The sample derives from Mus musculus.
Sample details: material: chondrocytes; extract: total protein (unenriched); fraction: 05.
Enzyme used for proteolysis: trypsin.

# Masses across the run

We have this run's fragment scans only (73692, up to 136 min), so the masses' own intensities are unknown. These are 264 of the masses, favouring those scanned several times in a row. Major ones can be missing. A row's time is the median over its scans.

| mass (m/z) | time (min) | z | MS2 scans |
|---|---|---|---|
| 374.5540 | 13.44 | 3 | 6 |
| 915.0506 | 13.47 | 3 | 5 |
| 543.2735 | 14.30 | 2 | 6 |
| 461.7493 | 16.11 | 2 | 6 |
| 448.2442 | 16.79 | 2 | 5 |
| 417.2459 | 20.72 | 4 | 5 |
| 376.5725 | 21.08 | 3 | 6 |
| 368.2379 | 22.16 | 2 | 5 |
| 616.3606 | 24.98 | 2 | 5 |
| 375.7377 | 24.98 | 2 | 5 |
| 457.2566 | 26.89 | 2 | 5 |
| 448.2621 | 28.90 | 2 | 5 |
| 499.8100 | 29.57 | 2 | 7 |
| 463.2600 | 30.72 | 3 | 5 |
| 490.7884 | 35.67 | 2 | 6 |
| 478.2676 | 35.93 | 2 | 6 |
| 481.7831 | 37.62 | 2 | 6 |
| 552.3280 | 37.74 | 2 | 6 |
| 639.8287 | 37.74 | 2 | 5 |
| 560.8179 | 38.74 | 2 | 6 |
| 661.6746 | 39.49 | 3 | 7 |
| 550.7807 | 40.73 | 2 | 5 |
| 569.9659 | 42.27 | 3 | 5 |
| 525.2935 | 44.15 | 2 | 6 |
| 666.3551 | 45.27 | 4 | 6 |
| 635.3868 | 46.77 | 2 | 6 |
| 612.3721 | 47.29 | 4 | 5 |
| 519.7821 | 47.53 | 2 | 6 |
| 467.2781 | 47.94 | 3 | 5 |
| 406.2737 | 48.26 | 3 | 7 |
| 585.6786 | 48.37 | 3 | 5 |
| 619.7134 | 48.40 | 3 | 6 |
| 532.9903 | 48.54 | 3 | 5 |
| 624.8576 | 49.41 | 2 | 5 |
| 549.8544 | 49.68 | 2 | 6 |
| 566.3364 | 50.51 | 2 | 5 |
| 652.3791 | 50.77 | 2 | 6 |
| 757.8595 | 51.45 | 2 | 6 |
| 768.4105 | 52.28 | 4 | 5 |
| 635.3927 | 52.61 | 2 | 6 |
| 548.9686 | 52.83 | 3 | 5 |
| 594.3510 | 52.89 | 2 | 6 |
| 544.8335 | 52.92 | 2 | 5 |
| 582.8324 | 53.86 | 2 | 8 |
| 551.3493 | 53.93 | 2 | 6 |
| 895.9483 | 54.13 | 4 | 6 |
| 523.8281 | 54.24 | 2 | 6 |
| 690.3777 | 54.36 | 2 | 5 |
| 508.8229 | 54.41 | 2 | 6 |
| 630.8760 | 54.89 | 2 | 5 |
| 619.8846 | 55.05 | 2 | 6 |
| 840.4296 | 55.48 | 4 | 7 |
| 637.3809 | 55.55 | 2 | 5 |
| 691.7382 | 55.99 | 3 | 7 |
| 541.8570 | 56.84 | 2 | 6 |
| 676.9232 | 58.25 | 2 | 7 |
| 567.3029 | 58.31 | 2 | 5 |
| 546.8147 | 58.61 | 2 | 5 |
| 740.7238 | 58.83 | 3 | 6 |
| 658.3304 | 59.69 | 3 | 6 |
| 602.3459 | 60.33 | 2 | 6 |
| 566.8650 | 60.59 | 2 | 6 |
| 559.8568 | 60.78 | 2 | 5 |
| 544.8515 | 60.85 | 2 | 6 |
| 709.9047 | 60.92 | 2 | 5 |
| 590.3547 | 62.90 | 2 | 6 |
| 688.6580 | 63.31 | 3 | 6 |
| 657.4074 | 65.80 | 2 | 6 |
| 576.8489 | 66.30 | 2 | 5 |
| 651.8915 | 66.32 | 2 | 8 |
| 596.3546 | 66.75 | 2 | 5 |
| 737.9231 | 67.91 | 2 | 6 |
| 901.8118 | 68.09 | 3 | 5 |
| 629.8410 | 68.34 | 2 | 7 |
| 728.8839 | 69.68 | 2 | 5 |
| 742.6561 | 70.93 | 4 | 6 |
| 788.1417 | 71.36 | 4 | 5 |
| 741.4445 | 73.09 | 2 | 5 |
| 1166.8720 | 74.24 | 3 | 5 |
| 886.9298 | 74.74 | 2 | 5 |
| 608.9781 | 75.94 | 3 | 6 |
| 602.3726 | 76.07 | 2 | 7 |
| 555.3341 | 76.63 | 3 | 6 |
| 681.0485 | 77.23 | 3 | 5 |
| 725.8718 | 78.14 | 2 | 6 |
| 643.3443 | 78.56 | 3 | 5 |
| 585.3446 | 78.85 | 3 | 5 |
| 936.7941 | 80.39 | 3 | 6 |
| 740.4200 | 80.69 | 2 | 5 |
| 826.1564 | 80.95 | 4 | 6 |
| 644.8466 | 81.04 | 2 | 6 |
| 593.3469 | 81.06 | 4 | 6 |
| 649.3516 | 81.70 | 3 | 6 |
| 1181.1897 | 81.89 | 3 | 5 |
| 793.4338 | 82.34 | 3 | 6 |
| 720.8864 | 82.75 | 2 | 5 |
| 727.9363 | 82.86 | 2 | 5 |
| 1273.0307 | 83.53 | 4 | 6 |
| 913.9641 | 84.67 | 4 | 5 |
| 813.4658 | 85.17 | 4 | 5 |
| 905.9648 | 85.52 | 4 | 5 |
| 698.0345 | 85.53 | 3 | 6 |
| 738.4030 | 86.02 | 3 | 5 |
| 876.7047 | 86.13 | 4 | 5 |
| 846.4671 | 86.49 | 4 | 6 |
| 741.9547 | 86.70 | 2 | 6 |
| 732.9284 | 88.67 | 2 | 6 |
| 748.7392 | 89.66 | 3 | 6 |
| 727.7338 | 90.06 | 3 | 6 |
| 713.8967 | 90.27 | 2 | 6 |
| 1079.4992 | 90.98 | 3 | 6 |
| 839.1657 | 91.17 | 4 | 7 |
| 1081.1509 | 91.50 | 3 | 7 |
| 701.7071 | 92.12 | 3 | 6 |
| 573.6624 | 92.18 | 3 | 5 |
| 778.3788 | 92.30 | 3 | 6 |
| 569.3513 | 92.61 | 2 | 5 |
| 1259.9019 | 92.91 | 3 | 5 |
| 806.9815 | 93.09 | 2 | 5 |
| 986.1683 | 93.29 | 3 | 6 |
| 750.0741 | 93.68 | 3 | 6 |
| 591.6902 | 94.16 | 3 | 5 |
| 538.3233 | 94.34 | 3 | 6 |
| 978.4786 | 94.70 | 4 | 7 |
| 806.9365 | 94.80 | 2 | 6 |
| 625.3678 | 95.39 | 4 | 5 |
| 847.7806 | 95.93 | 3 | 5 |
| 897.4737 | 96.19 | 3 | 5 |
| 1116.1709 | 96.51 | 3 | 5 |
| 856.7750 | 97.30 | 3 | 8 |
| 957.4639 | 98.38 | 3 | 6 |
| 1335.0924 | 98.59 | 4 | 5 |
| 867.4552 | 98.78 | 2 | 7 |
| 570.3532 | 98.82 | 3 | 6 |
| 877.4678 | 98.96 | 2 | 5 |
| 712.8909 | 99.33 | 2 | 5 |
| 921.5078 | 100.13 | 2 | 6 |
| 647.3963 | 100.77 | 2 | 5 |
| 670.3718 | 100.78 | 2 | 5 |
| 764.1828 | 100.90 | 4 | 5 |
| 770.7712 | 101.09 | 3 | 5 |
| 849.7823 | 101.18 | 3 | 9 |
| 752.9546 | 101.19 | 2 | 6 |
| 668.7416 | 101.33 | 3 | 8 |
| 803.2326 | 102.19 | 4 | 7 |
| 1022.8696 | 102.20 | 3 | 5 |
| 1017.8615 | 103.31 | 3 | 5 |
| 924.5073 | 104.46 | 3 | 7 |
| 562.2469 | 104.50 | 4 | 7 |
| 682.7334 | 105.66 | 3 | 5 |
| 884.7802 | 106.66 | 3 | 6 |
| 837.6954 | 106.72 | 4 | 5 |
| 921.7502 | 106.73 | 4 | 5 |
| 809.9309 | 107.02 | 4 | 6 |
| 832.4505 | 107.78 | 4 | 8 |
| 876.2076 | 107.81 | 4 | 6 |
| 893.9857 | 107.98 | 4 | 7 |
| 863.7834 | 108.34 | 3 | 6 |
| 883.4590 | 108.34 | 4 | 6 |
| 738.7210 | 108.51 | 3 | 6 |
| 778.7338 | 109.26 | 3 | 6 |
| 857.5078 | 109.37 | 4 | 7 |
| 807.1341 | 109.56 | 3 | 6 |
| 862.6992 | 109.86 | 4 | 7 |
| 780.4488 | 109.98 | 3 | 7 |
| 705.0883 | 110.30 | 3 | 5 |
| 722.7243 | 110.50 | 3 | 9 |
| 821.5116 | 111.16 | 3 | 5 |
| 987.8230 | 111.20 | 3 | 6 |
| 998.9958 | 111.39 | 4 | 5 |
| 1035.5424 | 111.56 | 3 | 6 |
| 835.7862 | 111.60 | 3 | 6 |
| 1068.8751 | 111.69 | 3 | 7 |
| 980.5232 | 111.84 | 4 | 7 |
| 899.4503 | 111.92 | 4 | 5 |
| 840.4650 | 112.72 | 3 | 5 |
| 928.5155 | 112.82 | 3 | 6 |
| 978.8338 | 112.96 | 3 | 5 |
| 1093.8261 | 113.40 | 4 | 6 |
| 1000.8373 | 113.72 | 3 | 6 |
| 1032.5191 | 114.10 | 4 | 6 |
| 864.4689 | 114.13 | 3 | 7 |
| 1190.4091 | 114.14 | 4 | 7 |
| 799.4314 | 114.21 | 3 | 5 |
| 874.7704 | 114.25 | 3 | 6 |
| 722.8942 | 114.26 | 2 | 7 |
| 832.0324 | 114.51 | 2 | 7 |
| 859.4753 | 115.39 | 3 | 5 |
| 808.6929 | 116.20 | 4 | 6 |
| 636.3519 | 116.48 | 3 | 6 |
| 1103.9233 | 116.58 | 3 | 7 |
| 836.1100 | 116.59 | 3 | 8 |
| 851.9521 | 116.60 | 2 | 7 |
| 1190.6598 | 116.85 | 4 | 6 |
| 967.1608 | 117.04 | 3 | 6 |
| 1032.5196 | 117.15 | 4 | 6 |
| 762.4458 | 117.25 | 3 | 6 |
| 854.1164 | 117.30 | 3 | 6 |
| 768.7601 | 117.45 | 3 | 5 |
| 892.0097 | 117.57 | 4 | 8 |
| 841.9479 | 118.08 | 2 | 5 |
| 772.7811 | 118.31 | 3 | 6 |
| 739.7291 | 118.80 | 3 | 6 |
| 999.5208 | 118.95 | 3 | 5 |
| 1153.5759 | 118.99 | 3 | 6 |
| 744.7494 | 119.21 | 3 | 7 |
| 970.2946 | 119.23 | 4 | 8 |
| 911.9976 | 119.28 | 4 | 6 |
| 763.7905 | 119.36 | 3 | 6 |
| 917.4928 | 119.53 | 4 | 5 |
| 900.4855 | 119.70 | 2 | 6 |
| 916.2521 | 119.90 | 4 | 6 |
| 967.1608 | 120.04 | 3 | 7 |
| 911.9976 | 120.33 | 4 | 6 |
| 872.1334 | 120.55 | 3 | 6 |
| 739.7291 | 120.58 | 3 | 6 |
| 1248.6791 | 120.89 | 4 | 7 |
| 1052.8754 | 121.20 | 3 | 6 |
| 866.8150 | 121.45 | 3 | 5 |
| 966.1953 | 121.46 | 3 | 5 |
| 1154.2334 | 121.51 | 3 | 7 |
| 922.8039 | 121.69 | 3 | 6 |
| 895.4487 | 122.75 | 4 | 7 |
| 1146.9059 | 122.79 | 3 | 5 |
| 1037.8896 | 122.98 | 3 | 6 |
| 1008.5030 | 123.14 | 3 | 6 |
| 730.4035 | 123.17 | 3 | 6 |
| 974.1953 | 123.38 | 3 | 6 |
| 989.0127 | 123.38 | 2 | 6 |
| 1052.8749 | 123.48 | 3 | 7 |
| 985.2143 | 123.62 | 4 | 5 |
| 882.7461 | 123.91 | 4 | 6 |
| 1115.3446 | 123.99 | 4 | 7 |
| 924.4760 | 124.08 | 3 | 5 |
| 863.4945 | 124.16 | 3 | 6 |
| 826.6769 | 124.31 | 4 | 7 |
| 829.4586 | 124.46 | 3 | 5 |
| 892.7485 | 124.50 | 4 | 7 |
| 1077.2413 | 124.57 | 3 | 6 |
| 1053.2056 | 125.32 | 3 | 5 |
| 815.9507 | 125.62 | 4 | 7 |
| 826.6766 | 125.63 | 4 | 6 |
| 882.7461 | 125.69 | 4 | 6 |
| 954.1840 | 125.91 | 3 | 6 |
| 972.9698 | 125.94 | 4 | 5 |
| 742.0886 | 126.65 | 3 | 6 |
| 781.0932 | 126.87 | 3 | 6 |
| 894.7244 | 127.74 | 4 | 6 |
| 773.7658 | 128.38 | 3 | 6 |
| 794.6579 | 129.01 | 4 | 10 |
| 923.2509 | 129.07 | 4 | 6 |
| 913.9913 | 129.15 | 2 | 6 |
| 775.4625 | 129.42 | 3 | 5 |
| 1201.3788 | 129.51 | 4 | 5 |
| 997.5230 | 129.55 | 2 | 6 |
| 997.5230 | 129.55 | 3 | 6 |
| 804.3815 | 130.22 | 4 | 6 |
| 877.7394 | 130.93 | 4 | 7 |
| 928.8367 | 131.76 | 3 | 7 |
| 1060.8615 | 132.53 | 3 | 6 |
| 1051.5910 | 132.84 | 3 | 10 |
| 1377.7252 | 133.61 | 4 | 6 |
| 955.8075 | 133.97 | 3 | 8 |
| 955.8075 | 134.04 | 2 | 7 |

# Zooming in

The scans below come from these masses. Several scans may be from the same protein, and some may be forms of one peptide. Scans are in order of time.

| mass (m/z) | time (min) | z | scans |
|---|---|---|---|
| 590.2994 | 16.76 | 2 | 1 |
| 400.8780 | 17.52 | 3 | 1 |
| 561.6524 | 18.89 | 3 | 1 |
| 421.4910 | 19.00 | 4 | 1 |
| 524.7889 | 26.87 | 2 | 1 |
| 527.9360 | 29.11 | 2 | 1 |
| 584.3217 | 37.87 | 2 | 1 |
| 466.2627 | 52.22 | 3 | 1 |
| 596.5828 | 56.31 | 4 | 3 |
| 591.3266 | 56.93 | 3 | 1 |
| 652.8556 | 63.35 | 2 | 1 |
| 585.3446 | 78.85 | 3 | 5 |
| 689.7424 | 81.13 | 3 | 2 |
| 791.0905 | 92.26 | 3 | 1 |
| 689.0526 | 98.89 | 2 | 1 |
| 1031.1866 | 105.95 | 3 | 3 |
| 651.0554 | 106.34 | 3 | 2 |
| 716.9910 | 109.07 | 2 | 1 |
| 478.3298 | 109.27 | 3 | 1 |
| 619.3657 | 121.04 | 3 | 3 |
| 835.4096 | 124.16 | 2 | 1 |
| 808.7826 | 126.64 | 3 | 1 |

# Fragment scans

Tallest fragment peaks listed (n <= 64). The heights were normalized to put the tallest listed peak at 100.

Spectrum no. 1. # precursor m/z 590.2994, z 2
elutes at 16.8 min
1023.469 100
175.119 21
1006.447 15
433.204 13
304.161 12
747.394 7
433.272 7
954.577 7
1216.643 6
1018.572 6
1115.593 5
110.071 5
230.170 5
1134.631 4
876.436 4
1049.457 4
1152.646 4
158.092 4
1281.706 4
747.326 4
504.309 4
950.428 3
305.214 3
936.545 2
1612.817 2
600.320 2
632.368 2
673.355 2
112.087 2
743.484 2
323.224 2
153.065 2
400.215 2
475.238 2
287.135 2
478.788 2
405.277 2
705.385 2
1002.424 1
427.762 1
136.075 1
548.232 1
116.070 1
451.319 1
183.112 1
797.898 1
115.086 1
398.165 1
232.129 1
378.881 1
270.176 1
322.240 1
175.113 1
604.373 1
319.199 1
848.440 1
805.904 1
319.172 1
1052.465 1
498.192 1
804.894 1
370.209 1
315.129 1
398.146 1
Peptide call: (+304.21)-QAQDEER
Certainty: near certain
Competing matches: none
Peak identities:
* 175.119 = y1
* 304.161 = y2
* 433.204 = y3
* 548.232 = y4
* 747.326 = y6
* 433.272 = b1
* 504.309 = b2
* 632.368 = b3
* 747.394 = b4
* 876.436 = b5
* 158.092 = y1-NH3
* 287.135 = y2-NH3
* 405.277 = a1
* 604.373 = a3
* 848.440 = a5
* 315.129 = AQD internal
* 112.087 = Imm-R-NH3
* 305.214 = tag ion

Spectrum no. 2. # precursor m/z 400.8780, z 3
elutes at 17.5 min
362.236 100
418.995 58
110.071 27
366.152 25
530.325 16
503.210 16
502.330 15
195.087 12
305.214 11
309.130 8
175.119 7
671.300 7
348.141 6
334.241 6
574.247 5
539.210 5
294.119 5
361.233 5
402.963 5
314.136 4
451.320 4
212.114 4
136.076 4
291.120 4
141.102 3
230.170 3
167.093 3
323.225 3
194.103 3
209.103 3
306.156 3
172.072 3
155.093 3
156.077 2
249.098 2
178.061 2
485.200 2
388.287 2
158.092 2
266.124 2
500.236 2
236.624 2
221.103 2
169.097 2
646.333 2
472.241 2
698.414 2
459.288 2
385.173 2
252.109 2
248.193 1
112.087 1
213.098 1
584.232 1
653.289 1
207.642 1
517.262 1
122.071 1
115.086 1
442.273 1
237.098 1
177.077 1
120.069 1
Peptide call: (+304.21)-GPAPAHGH(+15.99)H
Certainty: toss-up
Competing matches: (+304.21)-GPAPAHGHH(+15.99) (long shot)
Peak identities (first sequence):
* 156.077 = y1
* 309.130 = y2
* 366.152 = y3
* 503.210 = y4
* 252.109 = y4^2+
* 574.247 = y5
* 671.300 = y6
* 362.236 = b1
* 459.288 = b2
* 530.325 = b3
* 698.414 = b5
* 291.120 = y2-H2O
* 348.141 = y3-H2O
* 485.200 = y4-H2O
* 334.241 = a1
* 502.330 = a3
* 141.102 = PA-CO internal
* 167.093 = HG-CO internal
* 169.097 = PA internal
* 195.087 = HG internal
* 209.103 = AH internal
* 266.124 = AHG internal
* 306.156 = PAH internal
* 110.071 = Imm-H
* 305.214 = tag ion

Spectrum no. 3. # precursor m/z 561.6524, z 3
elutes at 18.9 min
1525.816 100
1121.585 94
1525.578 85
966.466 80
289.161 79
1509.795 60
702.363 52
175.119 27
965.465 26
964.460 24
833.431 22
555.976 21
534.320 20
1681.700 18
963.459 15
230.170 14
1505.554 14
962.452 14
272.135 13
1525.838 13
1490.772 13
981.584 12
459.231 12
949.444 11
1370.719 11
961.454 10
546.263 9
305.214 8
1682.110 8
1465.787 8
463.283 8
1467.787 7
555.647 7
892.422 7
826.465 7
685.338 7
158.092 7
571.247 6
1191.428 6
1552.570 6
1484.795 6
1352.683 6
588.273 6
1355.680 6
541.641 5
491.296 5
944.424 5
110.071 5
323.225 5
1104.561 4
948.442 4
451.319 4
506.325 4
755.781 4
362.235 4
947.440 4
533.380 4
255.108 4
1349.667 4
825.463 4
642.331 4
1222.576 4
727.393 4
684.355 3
Peptide call: (+304.21)-K(+304.21)EDSRP(+15.99)GNR
Certainty: toss-up
Competing matches: none
Peak identities:
* 175.119 = y1
* 289.161 = y2
* 459.231 = y4
* 702.363 = y6
* 981.584 = b3
* 491.296 = b3^2+
* 158.092 = y1-NH3
* 272.135 = y2-NH3
* 684.355 = y6-H2O
* 685.338 = y6-NH3
* 555.647 = precursor-H2O^3+
* 555.976 = precursor-NH3^3+
* 305.214 = tag ion

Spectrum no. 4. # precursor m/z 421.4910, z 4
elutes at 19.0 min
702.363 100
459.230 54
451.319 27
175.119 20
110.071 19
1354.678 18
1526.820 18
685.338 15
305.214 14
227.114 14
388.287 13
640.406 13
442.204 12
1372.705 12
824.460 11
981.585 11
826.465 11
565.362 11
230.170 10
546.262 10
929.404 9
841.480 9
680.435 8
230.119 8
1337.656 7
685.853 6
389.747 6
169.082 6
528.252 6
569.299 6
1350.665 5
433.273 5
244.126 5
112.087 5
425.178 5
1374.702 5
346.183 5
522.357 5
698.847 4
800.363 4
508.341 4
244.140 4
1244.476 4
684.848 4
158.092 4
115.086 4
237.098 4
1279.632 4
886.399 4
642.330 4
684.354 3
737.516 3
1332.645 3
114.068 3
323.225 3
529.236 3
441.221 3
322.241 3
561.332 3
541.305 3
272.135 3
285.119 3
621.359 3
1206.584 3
Peptide call: (+304.21)-K(+304.21)EDSRP(+15.99)GNR
Certainty: very likely
Competing matches: none
Peak identities:
* 175.119 = y1
* 346.183 = y3
* 459.230 = y4
* 230.119 = y4^2+
* 702.363 = y6
* 737.516 = b1
* 981.585 = b3
* 158.092 = y1-NH3
* 272.135 = y2-NH3
* 441.221 = y4-H2O
* 442.204 = y4-NH3
* 684.354 = y6-H2O
* 685.338 = y6-NH3
* 800.363 = y7-NH3
* 929.404 = y8-NH3
* 244.140 = SR internal
* 285.119 = P(+15.99)GN internal
* 112.087 = Imm-R-NH3
* 305.214 = tag ion

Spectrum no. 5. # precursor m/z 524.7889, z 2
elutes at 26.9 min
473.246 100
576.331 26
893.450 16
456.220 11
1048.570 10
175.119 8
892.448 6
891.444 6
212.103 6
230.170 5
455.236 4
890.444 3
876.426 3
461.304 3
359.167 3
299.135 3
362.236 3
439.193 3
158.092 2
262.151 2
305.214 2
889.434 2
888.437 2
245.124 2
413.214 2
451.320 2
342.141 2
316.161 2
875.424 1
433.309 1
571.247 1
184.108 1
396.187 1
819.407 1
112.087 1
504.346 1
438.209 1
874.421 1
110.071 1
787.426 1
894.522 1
Peptide call: (+304.21)-GVDPNSR
Certainty: near certain
Competing matches: none
Peak identities:
* 175.119 = y1
* 262.151 = y2
* 473.246 = y4
* 362.236 = b1
* 461.304 = b2
* 576.331 = b3
* 787.426 = b5
* 158.092 = y1-NH3
* 245.124 = y2-NH3
* 359.167 = y3-NH3
* 455.236 = y4-H2O
* 456.220 = y4-NH3
* 571.247 = y5-NH3
* 433.309 = a2
* 1048.570 = precursor
* 184.108 = PN-CO internal
* 212.103 = PN internal
* 299.135 = PNS internal
* 112.087 = Imm-R-NH3
* 305.214 = tag ion

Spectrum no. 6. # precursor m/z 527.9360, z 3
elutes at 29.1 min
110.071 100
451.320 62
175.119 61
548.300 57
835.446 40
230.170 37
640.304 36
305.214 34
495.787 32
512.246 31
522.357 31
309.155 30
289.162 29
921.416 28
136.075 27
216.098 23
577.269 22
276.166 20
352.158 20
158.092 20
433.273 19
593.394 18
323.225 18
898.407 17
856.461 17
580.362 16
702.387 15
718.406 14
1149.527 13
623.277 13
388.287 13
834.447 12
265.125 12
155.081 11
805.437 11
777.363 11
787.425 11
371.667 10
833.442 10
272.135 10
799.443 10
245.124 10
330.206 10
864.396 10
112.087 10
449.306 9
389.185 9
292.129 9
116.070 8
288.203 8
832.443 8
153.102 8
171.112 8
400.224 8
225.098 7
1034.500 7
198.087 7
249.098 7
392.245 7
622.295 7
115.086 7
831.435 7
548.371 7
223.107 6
Peptide call: (+304.21)-QDIGSHQSYSR
Certainty: near certain
Competing matches: none
Peak identities:
* 175.119 = y1
* 512.246 = y4
* 640.304 = y5
* 777.363 = y6
* 389.185 = y6^2+
* 864.396 = y7
* 921.416 = y8
* 1034.500 = y9
* 1149.527 = y10
* 433.273 = b1
* 548.300 = b2
* 718.406 = b4
* 805.437 = b5
* 158.092 = y1-NH3
* 245.124 = y2-NH3
* 622.295 = y5-H2O
* 623.277 = y5-NH3
* 787.425 = b5-H2O
* 171.112 = IG internal
* 198.087 = QS-H2O internal
* 216.098 = QS internal
* 225.098 = SH internal
* 110.071 = Imm-H
* 112.087 = Imm-R-NH3
* 136.075 = Imm-Y
* 305.214 = tag ion

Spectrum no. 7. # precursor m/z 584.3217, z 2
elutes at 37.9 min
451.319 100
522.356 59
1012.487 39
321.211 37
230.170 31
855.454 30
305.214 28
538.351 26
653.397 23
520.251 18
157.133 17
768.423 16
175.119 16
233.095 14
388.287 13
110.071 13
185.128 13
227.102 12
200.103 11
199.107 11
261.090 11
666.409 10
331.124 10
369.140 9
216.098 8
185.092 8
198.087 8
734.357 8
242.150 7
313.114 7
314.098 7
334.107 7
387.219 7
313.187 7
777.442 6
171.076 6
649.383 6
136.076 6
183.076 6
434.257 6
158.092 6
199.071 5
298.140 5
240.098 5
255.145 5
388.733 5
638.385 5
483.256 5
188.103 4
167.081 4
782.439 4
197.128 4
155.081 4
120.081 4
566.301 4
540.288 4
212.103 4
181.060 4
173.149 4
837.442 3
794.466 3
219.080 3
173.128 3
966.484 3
Peptide call: LAQSDMAK(+304.21)
Certainty: near certain
Competing matches: none
Peak identities:
* 451.319 = y1
* 522.356 = y2
* 653.397 = y3
* 768.423 = y4
* 855.454 = y5
* 185.128 = b2
* 313.187 = b3
* 837.442 = y5-H2O
* 966.484 = y6-NH3
* 483.256 = y6-H2O^2+
* 157.133 = a2
* 313.114 = QSD-H2O internal
* 331.124 = QSD internal
* 334.107 = SDM internal
* 305.214 = tag ion

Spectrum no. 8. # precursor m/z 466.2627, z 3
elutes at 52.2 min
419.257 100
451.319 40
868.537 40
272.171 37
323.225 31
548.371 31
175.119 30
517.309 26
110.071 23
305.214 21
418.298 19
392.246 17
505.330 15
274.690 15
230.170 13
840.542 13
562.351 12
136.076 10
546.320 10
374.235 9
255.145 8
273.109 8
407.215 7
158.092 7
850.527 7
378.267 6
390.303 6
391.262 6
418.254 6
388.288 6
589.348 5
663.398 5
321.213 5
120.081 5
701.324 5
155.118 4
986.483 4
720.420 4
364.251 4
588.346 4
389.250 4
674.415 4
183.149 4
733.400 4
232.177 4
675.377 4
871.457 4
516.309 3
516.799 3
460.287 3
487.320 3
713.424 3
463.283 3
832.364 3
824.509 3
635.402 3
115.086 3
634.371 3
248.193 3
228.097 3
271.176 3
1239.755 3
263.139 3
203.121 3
Peptide call: (+304.21)-NPMSDPK(+304.21)
Certainty: very likely
Competing matches: none
Peak identities:
* 451.319 = y1
* 548.371 = y2
* 274.690 = y2^2+
* 663.398 = y3
* 419.257 = b1
* 516.309 = b2
* 733.400 = y4-NH3
* 391.262 = a1
* 305.214 = tag ion

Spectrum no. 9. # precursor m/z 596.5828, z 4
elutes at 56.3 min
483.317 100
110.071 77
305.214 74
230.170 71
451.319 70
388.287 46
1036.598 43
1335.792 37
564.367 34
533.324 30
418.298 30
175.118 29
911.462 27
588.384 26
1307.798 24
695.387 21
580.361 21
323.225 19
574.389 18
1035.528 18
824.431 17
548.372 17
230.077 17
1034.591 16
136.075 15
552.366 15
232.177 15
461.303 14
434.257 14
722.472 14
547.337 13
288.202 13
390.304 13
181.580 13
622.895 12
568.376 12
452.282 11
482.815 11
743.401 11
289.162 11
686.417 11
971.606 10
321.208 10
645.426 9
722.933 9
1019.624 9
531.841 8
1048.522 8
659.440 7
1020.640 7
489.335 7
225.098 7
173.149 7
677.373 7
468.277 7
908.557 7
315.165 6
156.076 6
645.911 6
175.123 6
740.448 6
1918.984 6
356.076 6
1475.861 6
Peptide call: (+304.21)-IDK(+304.21)PLC(+57.02)HSEDEK(+304.21)
Certainty: near certain
Competing matches: none
Peak identities:
* 451.319 = y1
* 580.361 = y2
* 695.387 = y3
* 824.431 = y4
* 911.462 = y5
* 1048.522 = y6
* 418.298 = b1
* 533.324 = b2
* 483.317 = b3^2+
* 531.841 = b4^2+
* 588.384 = b5^2+
* 1335.792 = b6
* 677.373 = y3-H2O
* 390.304 = a1
* 1307.798 = a6
* 110.071 = Imm-H
* 305.214 = tag ion

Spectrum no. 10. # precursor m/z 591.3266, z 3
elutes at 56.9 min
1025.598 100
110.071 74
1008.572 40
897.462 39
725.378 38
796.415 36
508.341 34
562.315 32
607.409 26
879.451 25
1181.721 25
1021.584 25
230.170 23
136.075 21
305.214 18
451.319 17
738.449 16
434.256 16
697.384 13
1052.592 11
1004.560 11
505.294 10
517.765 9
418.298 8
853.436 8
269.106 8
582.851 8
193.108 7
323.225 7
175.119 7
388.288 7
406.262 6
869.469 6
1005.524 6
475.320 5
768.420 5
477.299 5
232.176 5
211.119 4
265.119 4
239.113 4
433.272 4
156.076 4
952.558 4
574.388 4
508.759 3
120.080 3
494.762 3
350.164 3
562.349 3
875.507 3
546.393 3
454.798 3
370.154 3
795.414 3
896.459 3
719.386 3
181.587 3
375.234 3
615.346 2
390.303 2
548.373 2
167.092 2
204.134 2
Peptide call: (+304.21)-EAGYATHMVGK(+304.21)
Certainty: near certain
Competing matches: none
Peak identities:
* 451.319 = y1
* 508.341 = y2
* 607.409 = y3
* 738.449 = y4
* 875.507 = y5
* 434.256 = b1
* 505.294 = b2
* 562.315 = b3
* 725.378 = b4
* 796.415 = b5
* 897.462 = b6
* 517.765 = b7^2+
* 879.451 = b6-H2O
* 508.759 = b7-H2O^2+
* 406.262 = a1
* 477.299 = a2
* 697.384 = a4
* 768.420 = a5
* 869.469 = a6
* 211.119 = TH-CO internal
* 239.113 = TH internal
* 269.106 = HM internal
* 370.154 = THM internal
* 110.071 = Imm-H
* 136.075 = Imm-Y
* 305.214 = tag ion

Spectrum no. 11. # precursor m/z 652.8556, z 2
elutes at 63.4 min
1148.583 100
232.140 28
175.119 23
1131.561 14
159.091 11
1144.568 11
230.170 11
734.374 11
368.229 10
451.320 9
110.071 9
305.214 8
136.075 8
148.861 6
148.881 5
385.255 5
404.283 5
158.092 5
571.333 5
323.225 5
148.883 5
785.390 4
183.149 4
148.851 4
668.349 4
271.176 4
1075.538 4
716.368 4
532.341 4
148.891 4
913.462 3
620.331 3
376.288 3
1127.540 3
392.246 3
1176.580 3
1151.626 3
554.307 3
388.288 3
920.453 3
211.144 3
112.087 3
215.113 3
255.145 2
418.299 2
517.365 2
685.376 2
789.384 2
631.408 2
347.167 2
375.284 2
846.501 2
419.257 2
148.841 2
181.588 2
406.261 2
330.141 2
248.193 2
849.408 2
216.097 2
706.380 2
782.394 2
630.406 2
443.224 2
Peptide call: (+304.21)-SGGNNWPLR
Certainty: near certain
Competing matches: none
Peak identities:
* 175.119 = y1
* 385.255 = y3
* 571.333 = y4
* 685.376 = y5
* 913.462 = y8
* 392.246 = b1
* 620.331 = b4
* 734.374 = b5
* 920.453 = b6
* 158.092 = y1-NH3
* 271.176 = y2-NH3
* 368.229 = y3-NH3
* 554.307 = y4-NH3
* 668.349 = y5-NH3
* 782.394 = y6-NH3
* 716.368 = b5-H2O
* 706.380 = a5
* 112.087 = Imm-R-NH3
* 159.091 = Imm-W
* 305.214 = tag ion

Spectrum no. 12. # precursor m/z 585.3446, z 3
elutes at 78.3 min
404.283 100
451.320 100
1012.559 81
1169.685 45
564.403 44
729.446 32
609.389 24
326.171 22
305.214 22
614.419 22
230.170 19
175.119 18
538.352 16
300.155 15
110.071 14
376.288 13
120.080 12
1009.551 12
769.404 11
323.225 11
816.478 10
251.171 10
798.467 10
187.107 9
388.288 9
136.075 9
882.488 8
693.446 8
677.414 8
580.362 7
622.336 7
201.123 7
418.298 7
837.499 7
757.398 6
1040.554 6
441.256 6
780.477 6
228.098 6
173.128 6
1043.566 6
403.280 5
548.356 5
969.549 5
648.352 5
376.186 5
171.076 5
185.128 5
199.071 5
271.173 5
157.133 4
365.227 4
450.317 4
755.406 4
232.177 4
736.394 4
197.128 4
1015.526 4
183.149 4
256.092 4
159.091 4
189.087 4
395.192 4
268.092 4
Peptide call: (+304.21)-VPLDSTGSELK(+304.21)
Certainty: near certain
Competing matches: none
Peak identities:
* 451.320 = y1
* 564.403 = y2
* 693.446 = y3
* 780.477 = y4
* 837.499 = y5
* 404.283 = b1
* 614.419 = b3
* 729.446 = b4
* 816.478 = b5
* 798.467 = b5-H2O
* 1043.566 = b8-H2O
* 376.288 = a1
* 171.076 = ST-H2O internal
* 189.087 = ST internal
* 326.171 = PLD internal
* 305.214 = tag ion
Likely also present: (+304.21)-TSEFLLR (2+, m/z 585.35): y1 175.119, y4 548.356, b3 622.336, b4 769.404, b5 882.488

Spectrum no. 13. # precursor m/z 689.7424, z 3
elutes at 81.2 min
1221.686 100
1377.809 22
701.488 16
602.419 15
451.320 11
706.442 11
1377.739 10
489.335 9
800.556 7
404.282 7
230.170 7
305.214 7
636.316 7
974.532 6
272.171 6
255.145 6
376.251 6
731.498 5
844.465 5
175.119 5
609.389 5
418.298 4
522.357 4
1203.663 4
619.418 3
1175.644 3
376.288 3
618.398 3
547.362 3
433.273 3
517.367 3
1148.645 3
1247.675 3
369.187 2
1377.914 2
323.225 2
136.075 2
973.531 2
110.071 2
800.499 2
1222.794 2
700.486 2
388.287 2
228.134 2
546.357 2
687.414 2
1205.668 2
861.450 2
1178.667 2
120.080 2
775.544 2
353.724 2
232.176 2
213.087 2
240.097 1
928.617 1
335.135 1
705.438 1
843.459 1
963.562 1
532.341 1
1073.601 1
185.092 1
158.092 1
Peptide call: (+304.21)-ALIVVQQGM(+15.99)TPSAK(+304.21)
Certainty: near certain
Competing matches: none
Peak identities:
* 451.320 = y1
* 522.357 = y2
* 609.389 = y3
* 706.442 = y4
* 353.724 = y4^2+
* 376.251 = b1
* 489.335 = b2
* 602.419 = b3
* 701.488 = b4
* 800.556 = b5
* 928.617 = b6
* 1203.663 = y9-CH4SO
* 305.214 = tag ion

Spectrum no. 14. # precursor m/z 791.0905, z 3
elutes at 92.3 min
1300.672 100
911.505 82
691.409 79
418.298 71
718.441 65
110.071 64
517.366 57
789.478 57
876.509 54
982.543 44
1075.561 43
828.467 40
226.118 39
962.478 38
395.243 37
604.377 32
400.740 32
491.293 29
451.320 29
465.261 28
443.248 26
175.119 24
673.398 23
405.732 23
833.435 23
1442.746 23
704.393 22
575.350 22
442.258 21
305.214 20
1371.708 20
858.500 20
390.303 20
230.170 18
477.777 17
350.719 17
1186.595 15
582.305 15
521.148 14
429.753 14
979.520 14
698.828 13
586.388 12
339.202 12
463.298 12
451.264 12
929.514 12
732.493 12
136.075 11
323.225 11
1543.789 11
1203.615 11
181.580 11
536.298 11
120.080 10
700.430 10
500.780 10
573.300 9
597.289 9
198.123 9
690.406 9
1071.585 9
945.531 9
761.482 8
Peptide call: (+304.21)-WLSHTAAPQIEEEVSLTR
Certainty: near certain
Competing matches: none
Peak identities:
* 175.119 = y1
* 575.350 = y5
* 704.393 = y6
* 833.435 = y7
* 962.478 = y8
* 1075.561 = y9
* 1203.615 = y10
* 1300.672 = y11
* 1371.708 = y12
* 1442.746 = y13
* 1543.789 = y14
* 491.293 = b1
* 604.377 = b2
* 691.409 = b3
* 828.467 = b4
* 929.514 = b5
* 465.261 = b5^2+
* 500.780 = b6^2+
* 1071.585 = b7
* 536.298 = b7^2+
* 1186.595 = y10-NH3
* 673.398 = b3-H2O
* 405.732 = b4-H2O^2+
* 911.505 = b5-H2O
* 982.543 = b6-H2O
* 463.298 = a1
* 198.123 = PQ-CO internal
* 226.118 = PQ internal
* 339.202 = PQI internal
* 597.289 = PQIEE internal
* 110.071 = Imm-H
* 305.214 = tag ion

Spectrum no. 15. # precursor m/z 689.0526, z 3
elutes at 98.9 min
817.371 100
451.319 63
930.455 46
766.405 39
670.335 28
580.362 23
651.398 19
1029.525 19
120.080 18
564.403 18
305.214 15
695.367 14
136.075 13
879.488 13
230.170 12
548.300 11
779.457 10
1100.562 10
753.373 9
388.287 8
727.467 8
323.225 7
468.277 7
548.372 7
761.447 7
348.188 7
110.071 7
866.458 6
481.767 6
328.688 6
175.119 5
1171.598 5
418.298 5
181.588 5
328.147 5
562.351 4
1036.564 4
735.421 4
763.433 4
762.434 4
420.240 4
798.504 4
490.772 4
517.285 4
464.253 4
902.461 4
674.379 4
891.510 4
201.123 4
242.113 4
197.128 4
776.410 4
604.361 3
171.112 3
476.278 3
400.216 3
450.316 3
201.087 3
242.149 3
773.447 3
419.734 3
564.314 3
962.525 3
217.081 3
Peptide call: (+304.21)-DQFALTASEAYLK(+304.21)
Certainty: near certain
Competing matches: none
Peak identities:
* 451.319 = y1
* 564.403 = y2
* 727.467 = y3
* 798.504 = y4
* 420.240 = b1
* 548.300 = b2
* 695.367 = b3
* 766.405 = b4
* 879.488 = b5
* 962.525 = b6-H2O
* 120.080 = Imm-F
* 136.075 = Imm-Y
* 305.214 = tag ion
Likely also present: (+304.21)-YSDM(+15.99)IVAAIQAEK(+304.21) (3+, m/z 688.38): y2 580.362, y3 651.398, b3 670.335, y4 779.457, b4 817.371, b5 930.455, b6 1029.525, b7 1100.562, b8 1171.598

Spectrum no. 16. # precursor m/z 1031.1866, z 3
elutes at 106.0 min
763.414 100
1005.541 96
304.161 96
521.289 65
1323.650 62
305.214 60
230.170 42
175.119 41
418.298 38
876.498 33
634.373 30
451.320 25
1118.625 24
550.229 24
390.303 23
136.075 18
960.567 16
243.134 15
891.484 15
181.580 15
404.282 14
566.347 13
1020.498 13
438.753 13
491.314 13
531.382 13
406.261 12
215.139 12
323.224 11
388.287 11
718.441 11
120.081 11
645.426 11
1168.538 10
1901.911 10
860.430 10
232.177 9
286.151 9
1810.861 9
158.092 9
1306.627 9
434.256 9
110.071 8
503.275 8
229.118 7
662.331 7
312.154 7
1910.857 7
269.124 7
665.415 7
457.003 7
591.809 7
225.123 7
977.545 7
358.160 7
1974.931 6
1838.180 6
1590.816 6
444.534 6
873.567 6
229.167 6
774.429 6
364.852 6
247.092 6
Peptide call: (+304.21)-TDIELEIYGMEGIPEK(+304.21)DMDER
Certainty: near certain
Competing matches: none
Peak identities:
* 175.119 = y1
* 304.161 = y2
* 550.229 = y4
* 1323.650 = y8
* 662.331 = y8^2+
* 1810.861 = y13
* 406.261 = b1
* 521.289 = b2
* 634.373 = b3
* 763.414 = b4
* 876.498 = b5
* 1005.541 = b6
* 1118.625 = b7
* 158.092 = y1-NH3
* 286.151 = y2-H2O
* 1306.627 = y8-NH3
* 503.275 = b2-H2O
* 977.545 = a6
* 215.139 = IE-CO internal
* 225.123 = IE-H2O internal
* 229.118 = DI internal
* 243.134 = IE internal
* 358.160 = DIE internal
* 774.429 = PEK(+304.21)D internal
* 1020.498 = PEK(+304.21)DMD internal
* 136.075 = Imm-Y
* 305.214 = tag ion

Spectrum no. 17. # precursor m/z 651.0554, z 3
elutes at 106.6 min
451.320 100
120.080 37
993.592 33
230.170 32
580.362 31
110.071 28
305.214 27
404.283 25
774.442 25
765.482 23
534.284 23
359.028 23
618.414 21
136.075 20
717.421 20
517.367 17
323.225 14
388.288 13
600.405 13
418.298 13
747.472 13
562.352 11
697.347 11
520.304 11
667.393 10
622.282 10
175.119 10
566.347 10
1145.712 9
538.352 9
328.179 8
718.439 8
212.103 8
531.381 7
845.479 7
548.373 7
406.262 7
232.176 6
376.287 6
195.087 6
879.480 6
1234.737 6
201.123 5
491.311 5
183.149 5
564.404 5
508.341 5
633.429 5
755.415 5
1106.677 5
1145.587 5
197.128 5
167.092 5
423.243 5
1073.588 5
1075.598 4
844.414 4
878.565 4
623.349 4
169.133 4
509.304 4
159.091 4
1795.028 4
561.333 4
Peptide call: (+304.21)-VITFIDLAGHEK(+304.21)
Certainty: near certain
Competing matches: none
Peak identities:
* 451.320 = y1
* 580.362 = y2
* 717.421 = y3
* 774.442 = y4
* 845.479 = y5
* 423.243 = y5^2+
* 1073.588 = y7
* 404.283 = b1
* 517.367 = b2
* 618.414 = b3
* 765.482 = b4
* 878.565 = b5
* 993.592 = b6
* 1106.677 = b7
* 1234.737 = b9
* 562.352 = y2-H2O
* 600.405 = b3-H2O
* 747.472 = b4-H2O
* 376.287 = a1
* 167.092 = GH-CO internal
* 195.087 = GH internal
* 110.071 = Imm-H
* 120.080 = Imm-F
* 305.214 = tag ion

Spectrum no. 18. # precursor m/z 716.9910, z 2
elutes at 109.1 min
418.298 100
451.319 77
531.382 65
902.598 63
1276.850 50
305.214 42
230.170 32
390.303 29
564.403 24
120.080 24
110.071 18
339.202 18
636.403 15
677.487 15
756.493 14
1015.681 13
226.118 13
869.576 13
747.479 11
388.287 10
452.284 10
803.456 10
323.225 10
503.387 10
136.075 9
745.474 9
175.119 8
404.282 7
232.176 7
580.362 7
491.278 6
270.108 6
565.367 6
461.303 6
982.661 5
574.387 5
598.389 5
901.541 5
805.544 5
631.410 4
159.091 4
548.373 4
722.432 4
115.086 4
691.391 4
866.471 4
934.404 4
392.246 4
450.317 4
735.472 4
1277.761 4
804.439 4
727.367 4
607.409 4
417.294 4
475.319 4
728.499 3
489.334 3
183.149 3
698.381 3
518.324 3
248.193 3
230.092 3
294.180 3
Peptide call: (+304.21)-LLPQLLK(+304.21)
Certainty: likely
Competing matches: (+304.21)-ILPQLLK(+304.21) (long shot)
Peak identities (first sequence):
* 451.319 = y1
* 564.403 = y2
* 677.487 = y3
* 805.544 = y4
* 902.598 = y5
* 1015.681 = y6
* 418.298 = b1
* 531.382 = b2
* 756.493 = b4
* 869.576 = b5
* 982.661 = b6
* 390.303 = a1
* 503.387 = a2
* 728.499 = a4
* 226.118 = PQ internal
* 339.202 = LPQ internal
* 452.284 = LPQL internal
* 305.214 = tag ion

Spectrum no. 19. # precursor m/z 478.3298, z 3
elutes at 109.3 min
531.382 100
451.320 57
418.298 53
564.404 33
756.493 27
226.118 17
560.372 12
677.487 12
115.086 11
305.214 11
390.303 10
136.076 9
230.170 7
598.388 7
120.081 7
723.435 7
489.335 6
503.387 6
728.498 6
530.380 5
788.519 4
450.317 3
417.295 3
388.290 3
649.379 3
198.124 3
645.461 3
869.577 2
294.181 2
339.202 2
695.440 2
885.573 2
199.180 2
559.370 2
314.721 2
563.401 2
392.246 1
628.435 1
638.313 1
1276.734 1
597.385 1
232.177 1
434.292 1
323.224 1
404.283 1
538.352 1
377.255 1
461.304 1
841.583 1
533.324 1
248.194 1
Peptide call: (+304.21)-LLPQLLK(+304.21)
Certainty: very likely
Competing matches: (+304.21)-ILPQLLK(+304.21) (long shot)
Peak identities (first sequence):
* 451.320 = y1
* 564.404 = y2
* 677.487 = y3
* 418.298 = b1
* 531.382 = b2
* 628.435 = b3
* 756.493 = b4
* 869.577 = b5
* 434.292 = y1-NH3
* 788.519 = y4-NH3
* 885.573 = y5-NH3
* 390.303 = a1
* 503.387 = a2
* 728.498 = a4
* 841.583 = a5
* 198.124 = PQ-CO internal
* 226.118 = PQ internal
* 339.202 = LPQ internal
* 305.214 = tag ion

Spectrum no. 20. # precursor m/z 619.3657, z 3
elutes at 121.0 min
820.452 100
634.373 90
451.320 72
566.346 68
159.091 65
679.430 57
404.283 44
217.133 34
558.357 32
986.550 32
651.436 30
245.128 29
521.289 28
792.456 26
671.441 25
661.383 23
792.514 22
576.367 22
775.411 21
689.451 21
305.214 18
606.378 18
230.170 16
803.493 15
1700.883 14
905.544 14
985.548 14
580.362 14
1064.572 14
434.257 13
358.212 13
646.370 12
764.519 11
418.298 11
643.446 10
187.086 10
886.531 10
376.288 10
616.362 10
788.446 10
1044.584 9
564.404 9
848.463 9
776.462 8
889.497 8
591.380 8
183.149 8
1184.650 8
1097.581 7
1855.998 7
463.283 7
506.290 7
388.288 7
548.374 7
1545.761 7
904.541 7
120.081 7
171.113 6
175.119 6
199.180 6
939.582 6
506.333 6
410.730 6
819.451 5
Peptide call: (+304.21)-ESLWPFLIDK(+304.21)
Certainty: near certain
Competing matches: none
Peak identities:
* 451.320 = y1
* 566.346 = y2
* 679.430 = y3
* 792.514 = y4
* 939.582 = y5
* 434.257 = b1
* 521.289 = b2
* 634.373 = b3
* 820.452 = b4
* 1064.572 = b6
* 616.362 = b3-H2O
* 606.378 = a3
* 792.456 = a4
* 217.133 = PF-CO internal
* 245.128 = PF internal
* 358.212 = PFL internal
* 120.081 = Imm-F
* 159.091 = Imm-W
* 305.214 = tag ion

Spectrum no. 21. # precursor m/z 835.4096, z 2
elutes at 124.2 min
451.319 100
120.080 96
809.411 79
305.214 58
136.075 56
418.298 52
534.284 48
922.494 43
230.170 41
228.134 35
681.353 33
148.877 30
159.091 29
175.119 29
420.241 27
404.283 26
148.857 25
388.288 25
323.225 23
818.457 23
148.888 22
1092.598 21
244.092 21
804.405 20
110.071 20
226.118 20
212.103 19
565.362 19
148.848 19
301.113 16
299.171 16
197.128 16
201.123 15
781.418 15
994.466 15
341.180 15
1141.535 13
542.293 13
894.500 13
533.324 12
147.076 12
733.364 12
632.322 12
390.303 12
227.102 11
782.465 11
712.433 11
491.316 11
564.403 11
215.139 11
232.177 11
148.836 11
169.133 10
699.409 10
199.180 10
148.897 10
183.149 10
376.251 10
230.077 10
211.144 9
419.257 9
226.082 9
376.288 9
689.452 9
Peptide call: unassigned

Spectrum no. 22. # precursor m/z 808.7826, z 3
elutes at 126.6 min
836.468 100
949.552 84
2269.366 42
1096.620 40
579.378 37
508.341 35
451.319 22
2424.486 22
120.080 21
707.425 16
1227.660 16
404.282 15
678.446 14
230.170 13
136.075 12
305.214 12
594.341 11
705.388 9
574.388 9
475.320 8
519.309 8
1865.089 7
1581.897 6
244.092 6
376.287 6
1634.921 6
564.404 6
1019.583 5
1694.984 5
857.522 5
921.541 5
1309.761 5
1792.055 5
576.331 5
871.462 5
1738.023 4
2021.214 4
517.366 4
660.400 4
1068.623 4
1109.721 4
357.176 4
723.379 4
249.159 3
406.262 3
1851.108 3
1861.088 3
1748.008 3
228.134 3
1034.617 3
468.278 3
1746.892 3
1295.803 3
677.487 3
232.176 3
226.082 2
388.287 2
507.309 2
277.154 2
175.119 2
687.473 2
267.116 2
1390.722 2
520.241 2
Peptide call: (+304.21)-TTSLELFMYLNEVAGK(+304.21)
Certainty: near certain
Competing matches: none
Peak identities:
* 451.319 = y1
* 508.341 = y2
* 579.378 = y3
* 678.446 = y4
* 1034.617 = y7
* 406.262 = b1
* 507.309 = b2
* 594.341 = b3
* 707.425 = b4
* 836.468 = b5
* 949.552 = b6
* 1096.620 = b7
* 1227.660 = b8
* 1390.722 = b9
* 1746.892 = b12
* 576.331 = b3-H2O
* 1068.623 = a7
* 226.082 = NE-H2O internal
* 228.134 = LN internal
* 244.092 = NE internal
* 249.159 = YL-CO internal
* 277.154 = YL internal
* 357.176 = LNE internal
* 520.241 = YLNE internal
* 120.080 = Imm-F
* 136.075 = Imm-Y
* 305.214 = tag ion

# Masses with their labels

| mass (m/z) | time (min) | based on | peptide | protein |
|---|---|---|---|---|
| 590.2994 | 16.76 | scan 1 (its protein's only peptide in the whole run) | (+304.21)-QAQDEER | Asap2 (rests on one peptide) |
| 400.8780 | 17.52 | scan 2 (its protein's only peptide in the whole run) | (+304.21)-GPAPAHGH(+15.99)H (only a guess) | Atp5mj, if the peptide is right (rests on one peptide) |
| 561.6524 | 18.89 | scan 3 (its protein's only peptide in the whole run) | (+304.21)-K(+304.21)EDSRP(+15.99)GNR (uncertain) | Slc38a10, if the peptide is right (rests on one peptide) |
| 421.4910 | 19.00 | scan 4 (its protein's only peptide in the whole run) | (+304.21)-K(+304.21)EDSRP(+15.99)GNR | Slc38a10 (rests on one peptide) |
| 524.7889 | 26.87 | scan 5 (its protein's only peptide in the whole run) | (+304.21)-GVDPNSR | Jpt1 (rests on one peptide) |
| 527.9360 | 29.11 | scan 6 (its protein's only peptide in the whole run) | (+304.21)-QDIGSHQSYSR | Cd34 (rests on one peptide) |
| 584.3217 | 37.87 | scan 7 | LAQSDMAK(+304.21) | Nup98 |
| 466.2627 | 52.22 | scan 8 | (+304.21)-NPMSDPK(+304.21) | Nup98 |
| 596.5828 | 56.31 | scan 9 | (+304.21)-IDK(+304.21)PLC(+57.02)HSEDEK(+304.21) | Stim1 |
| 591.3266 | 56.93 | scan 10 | (+304.21)-EAGYATHMVGK(+304.21) | Arsb |
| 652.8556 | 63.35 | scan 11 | (+304.21)-SGGNNWPLR | Arsb |
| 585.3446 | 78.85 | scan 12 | (+304.21)-VPLDSTGSELK(+304.21) | Ubfd1 |
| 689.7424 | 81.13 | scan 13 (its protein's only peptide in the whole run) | (+304.21)-ALIVVQQGM(+15.99)TPSAK(+304.21) | Polr2e (rests on one peptide) |
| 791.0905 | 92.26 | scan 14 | (+304.21)-WLSHTAAPQIEEEVSLTR | Nup98 |
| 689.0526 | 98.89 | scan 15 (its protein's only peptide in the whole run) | (+304.21)-DQFALTASEAYLK(+304.21) | Frmd6 (rests on one peptide) |
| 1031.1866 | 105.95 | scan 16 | (+304.21)-TDIELEIYGMEGIPEK(+304.21)DMDER | Znf207 |
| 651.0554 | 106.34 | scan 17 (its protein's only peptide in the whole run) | (+304.21)-VITFIDLAGHEK(+304.21) | Gtpbp1 (rests on one peptide) |
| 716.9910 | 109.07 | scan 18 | (+304.21)-LLPQLLK(+304.21) (I or L uncertain) | Arsb (or a close relative) |
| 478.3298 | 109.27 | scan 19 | (+304.21)-LLPQLLK(+304.21) | Arsb (or a close relative) |
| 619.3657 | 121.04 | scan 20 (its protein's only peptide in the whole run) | (+304.21)-ESLWPFLIDK(+304.21) | Mat2b (rests on one peptide) |
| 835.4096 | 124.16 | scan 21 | not assigned | - |
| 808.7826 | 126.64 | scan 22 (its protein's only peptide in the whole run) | (+304.21)-TTSLELFMYLNEVAGK(+304.21) | Ass1 (rests on one peptide) |

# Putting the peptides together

- Scans 7, 8 and 14: 3 peptides of Nuclear pore complex protein Nup98-Nup96 (Nup98, Q6PFD9). These scans cover residues 521-527, 1308-1325 and 1741-1748 of its 1816 residues.
- Scans 10, 11, 18 and 19: 3 peptides of Arylsulfatase B (Arsb, P50429). These scans cover residues 129-146 and 308-316 of its 534 residues. 1 of the peptides could also come from a close relative.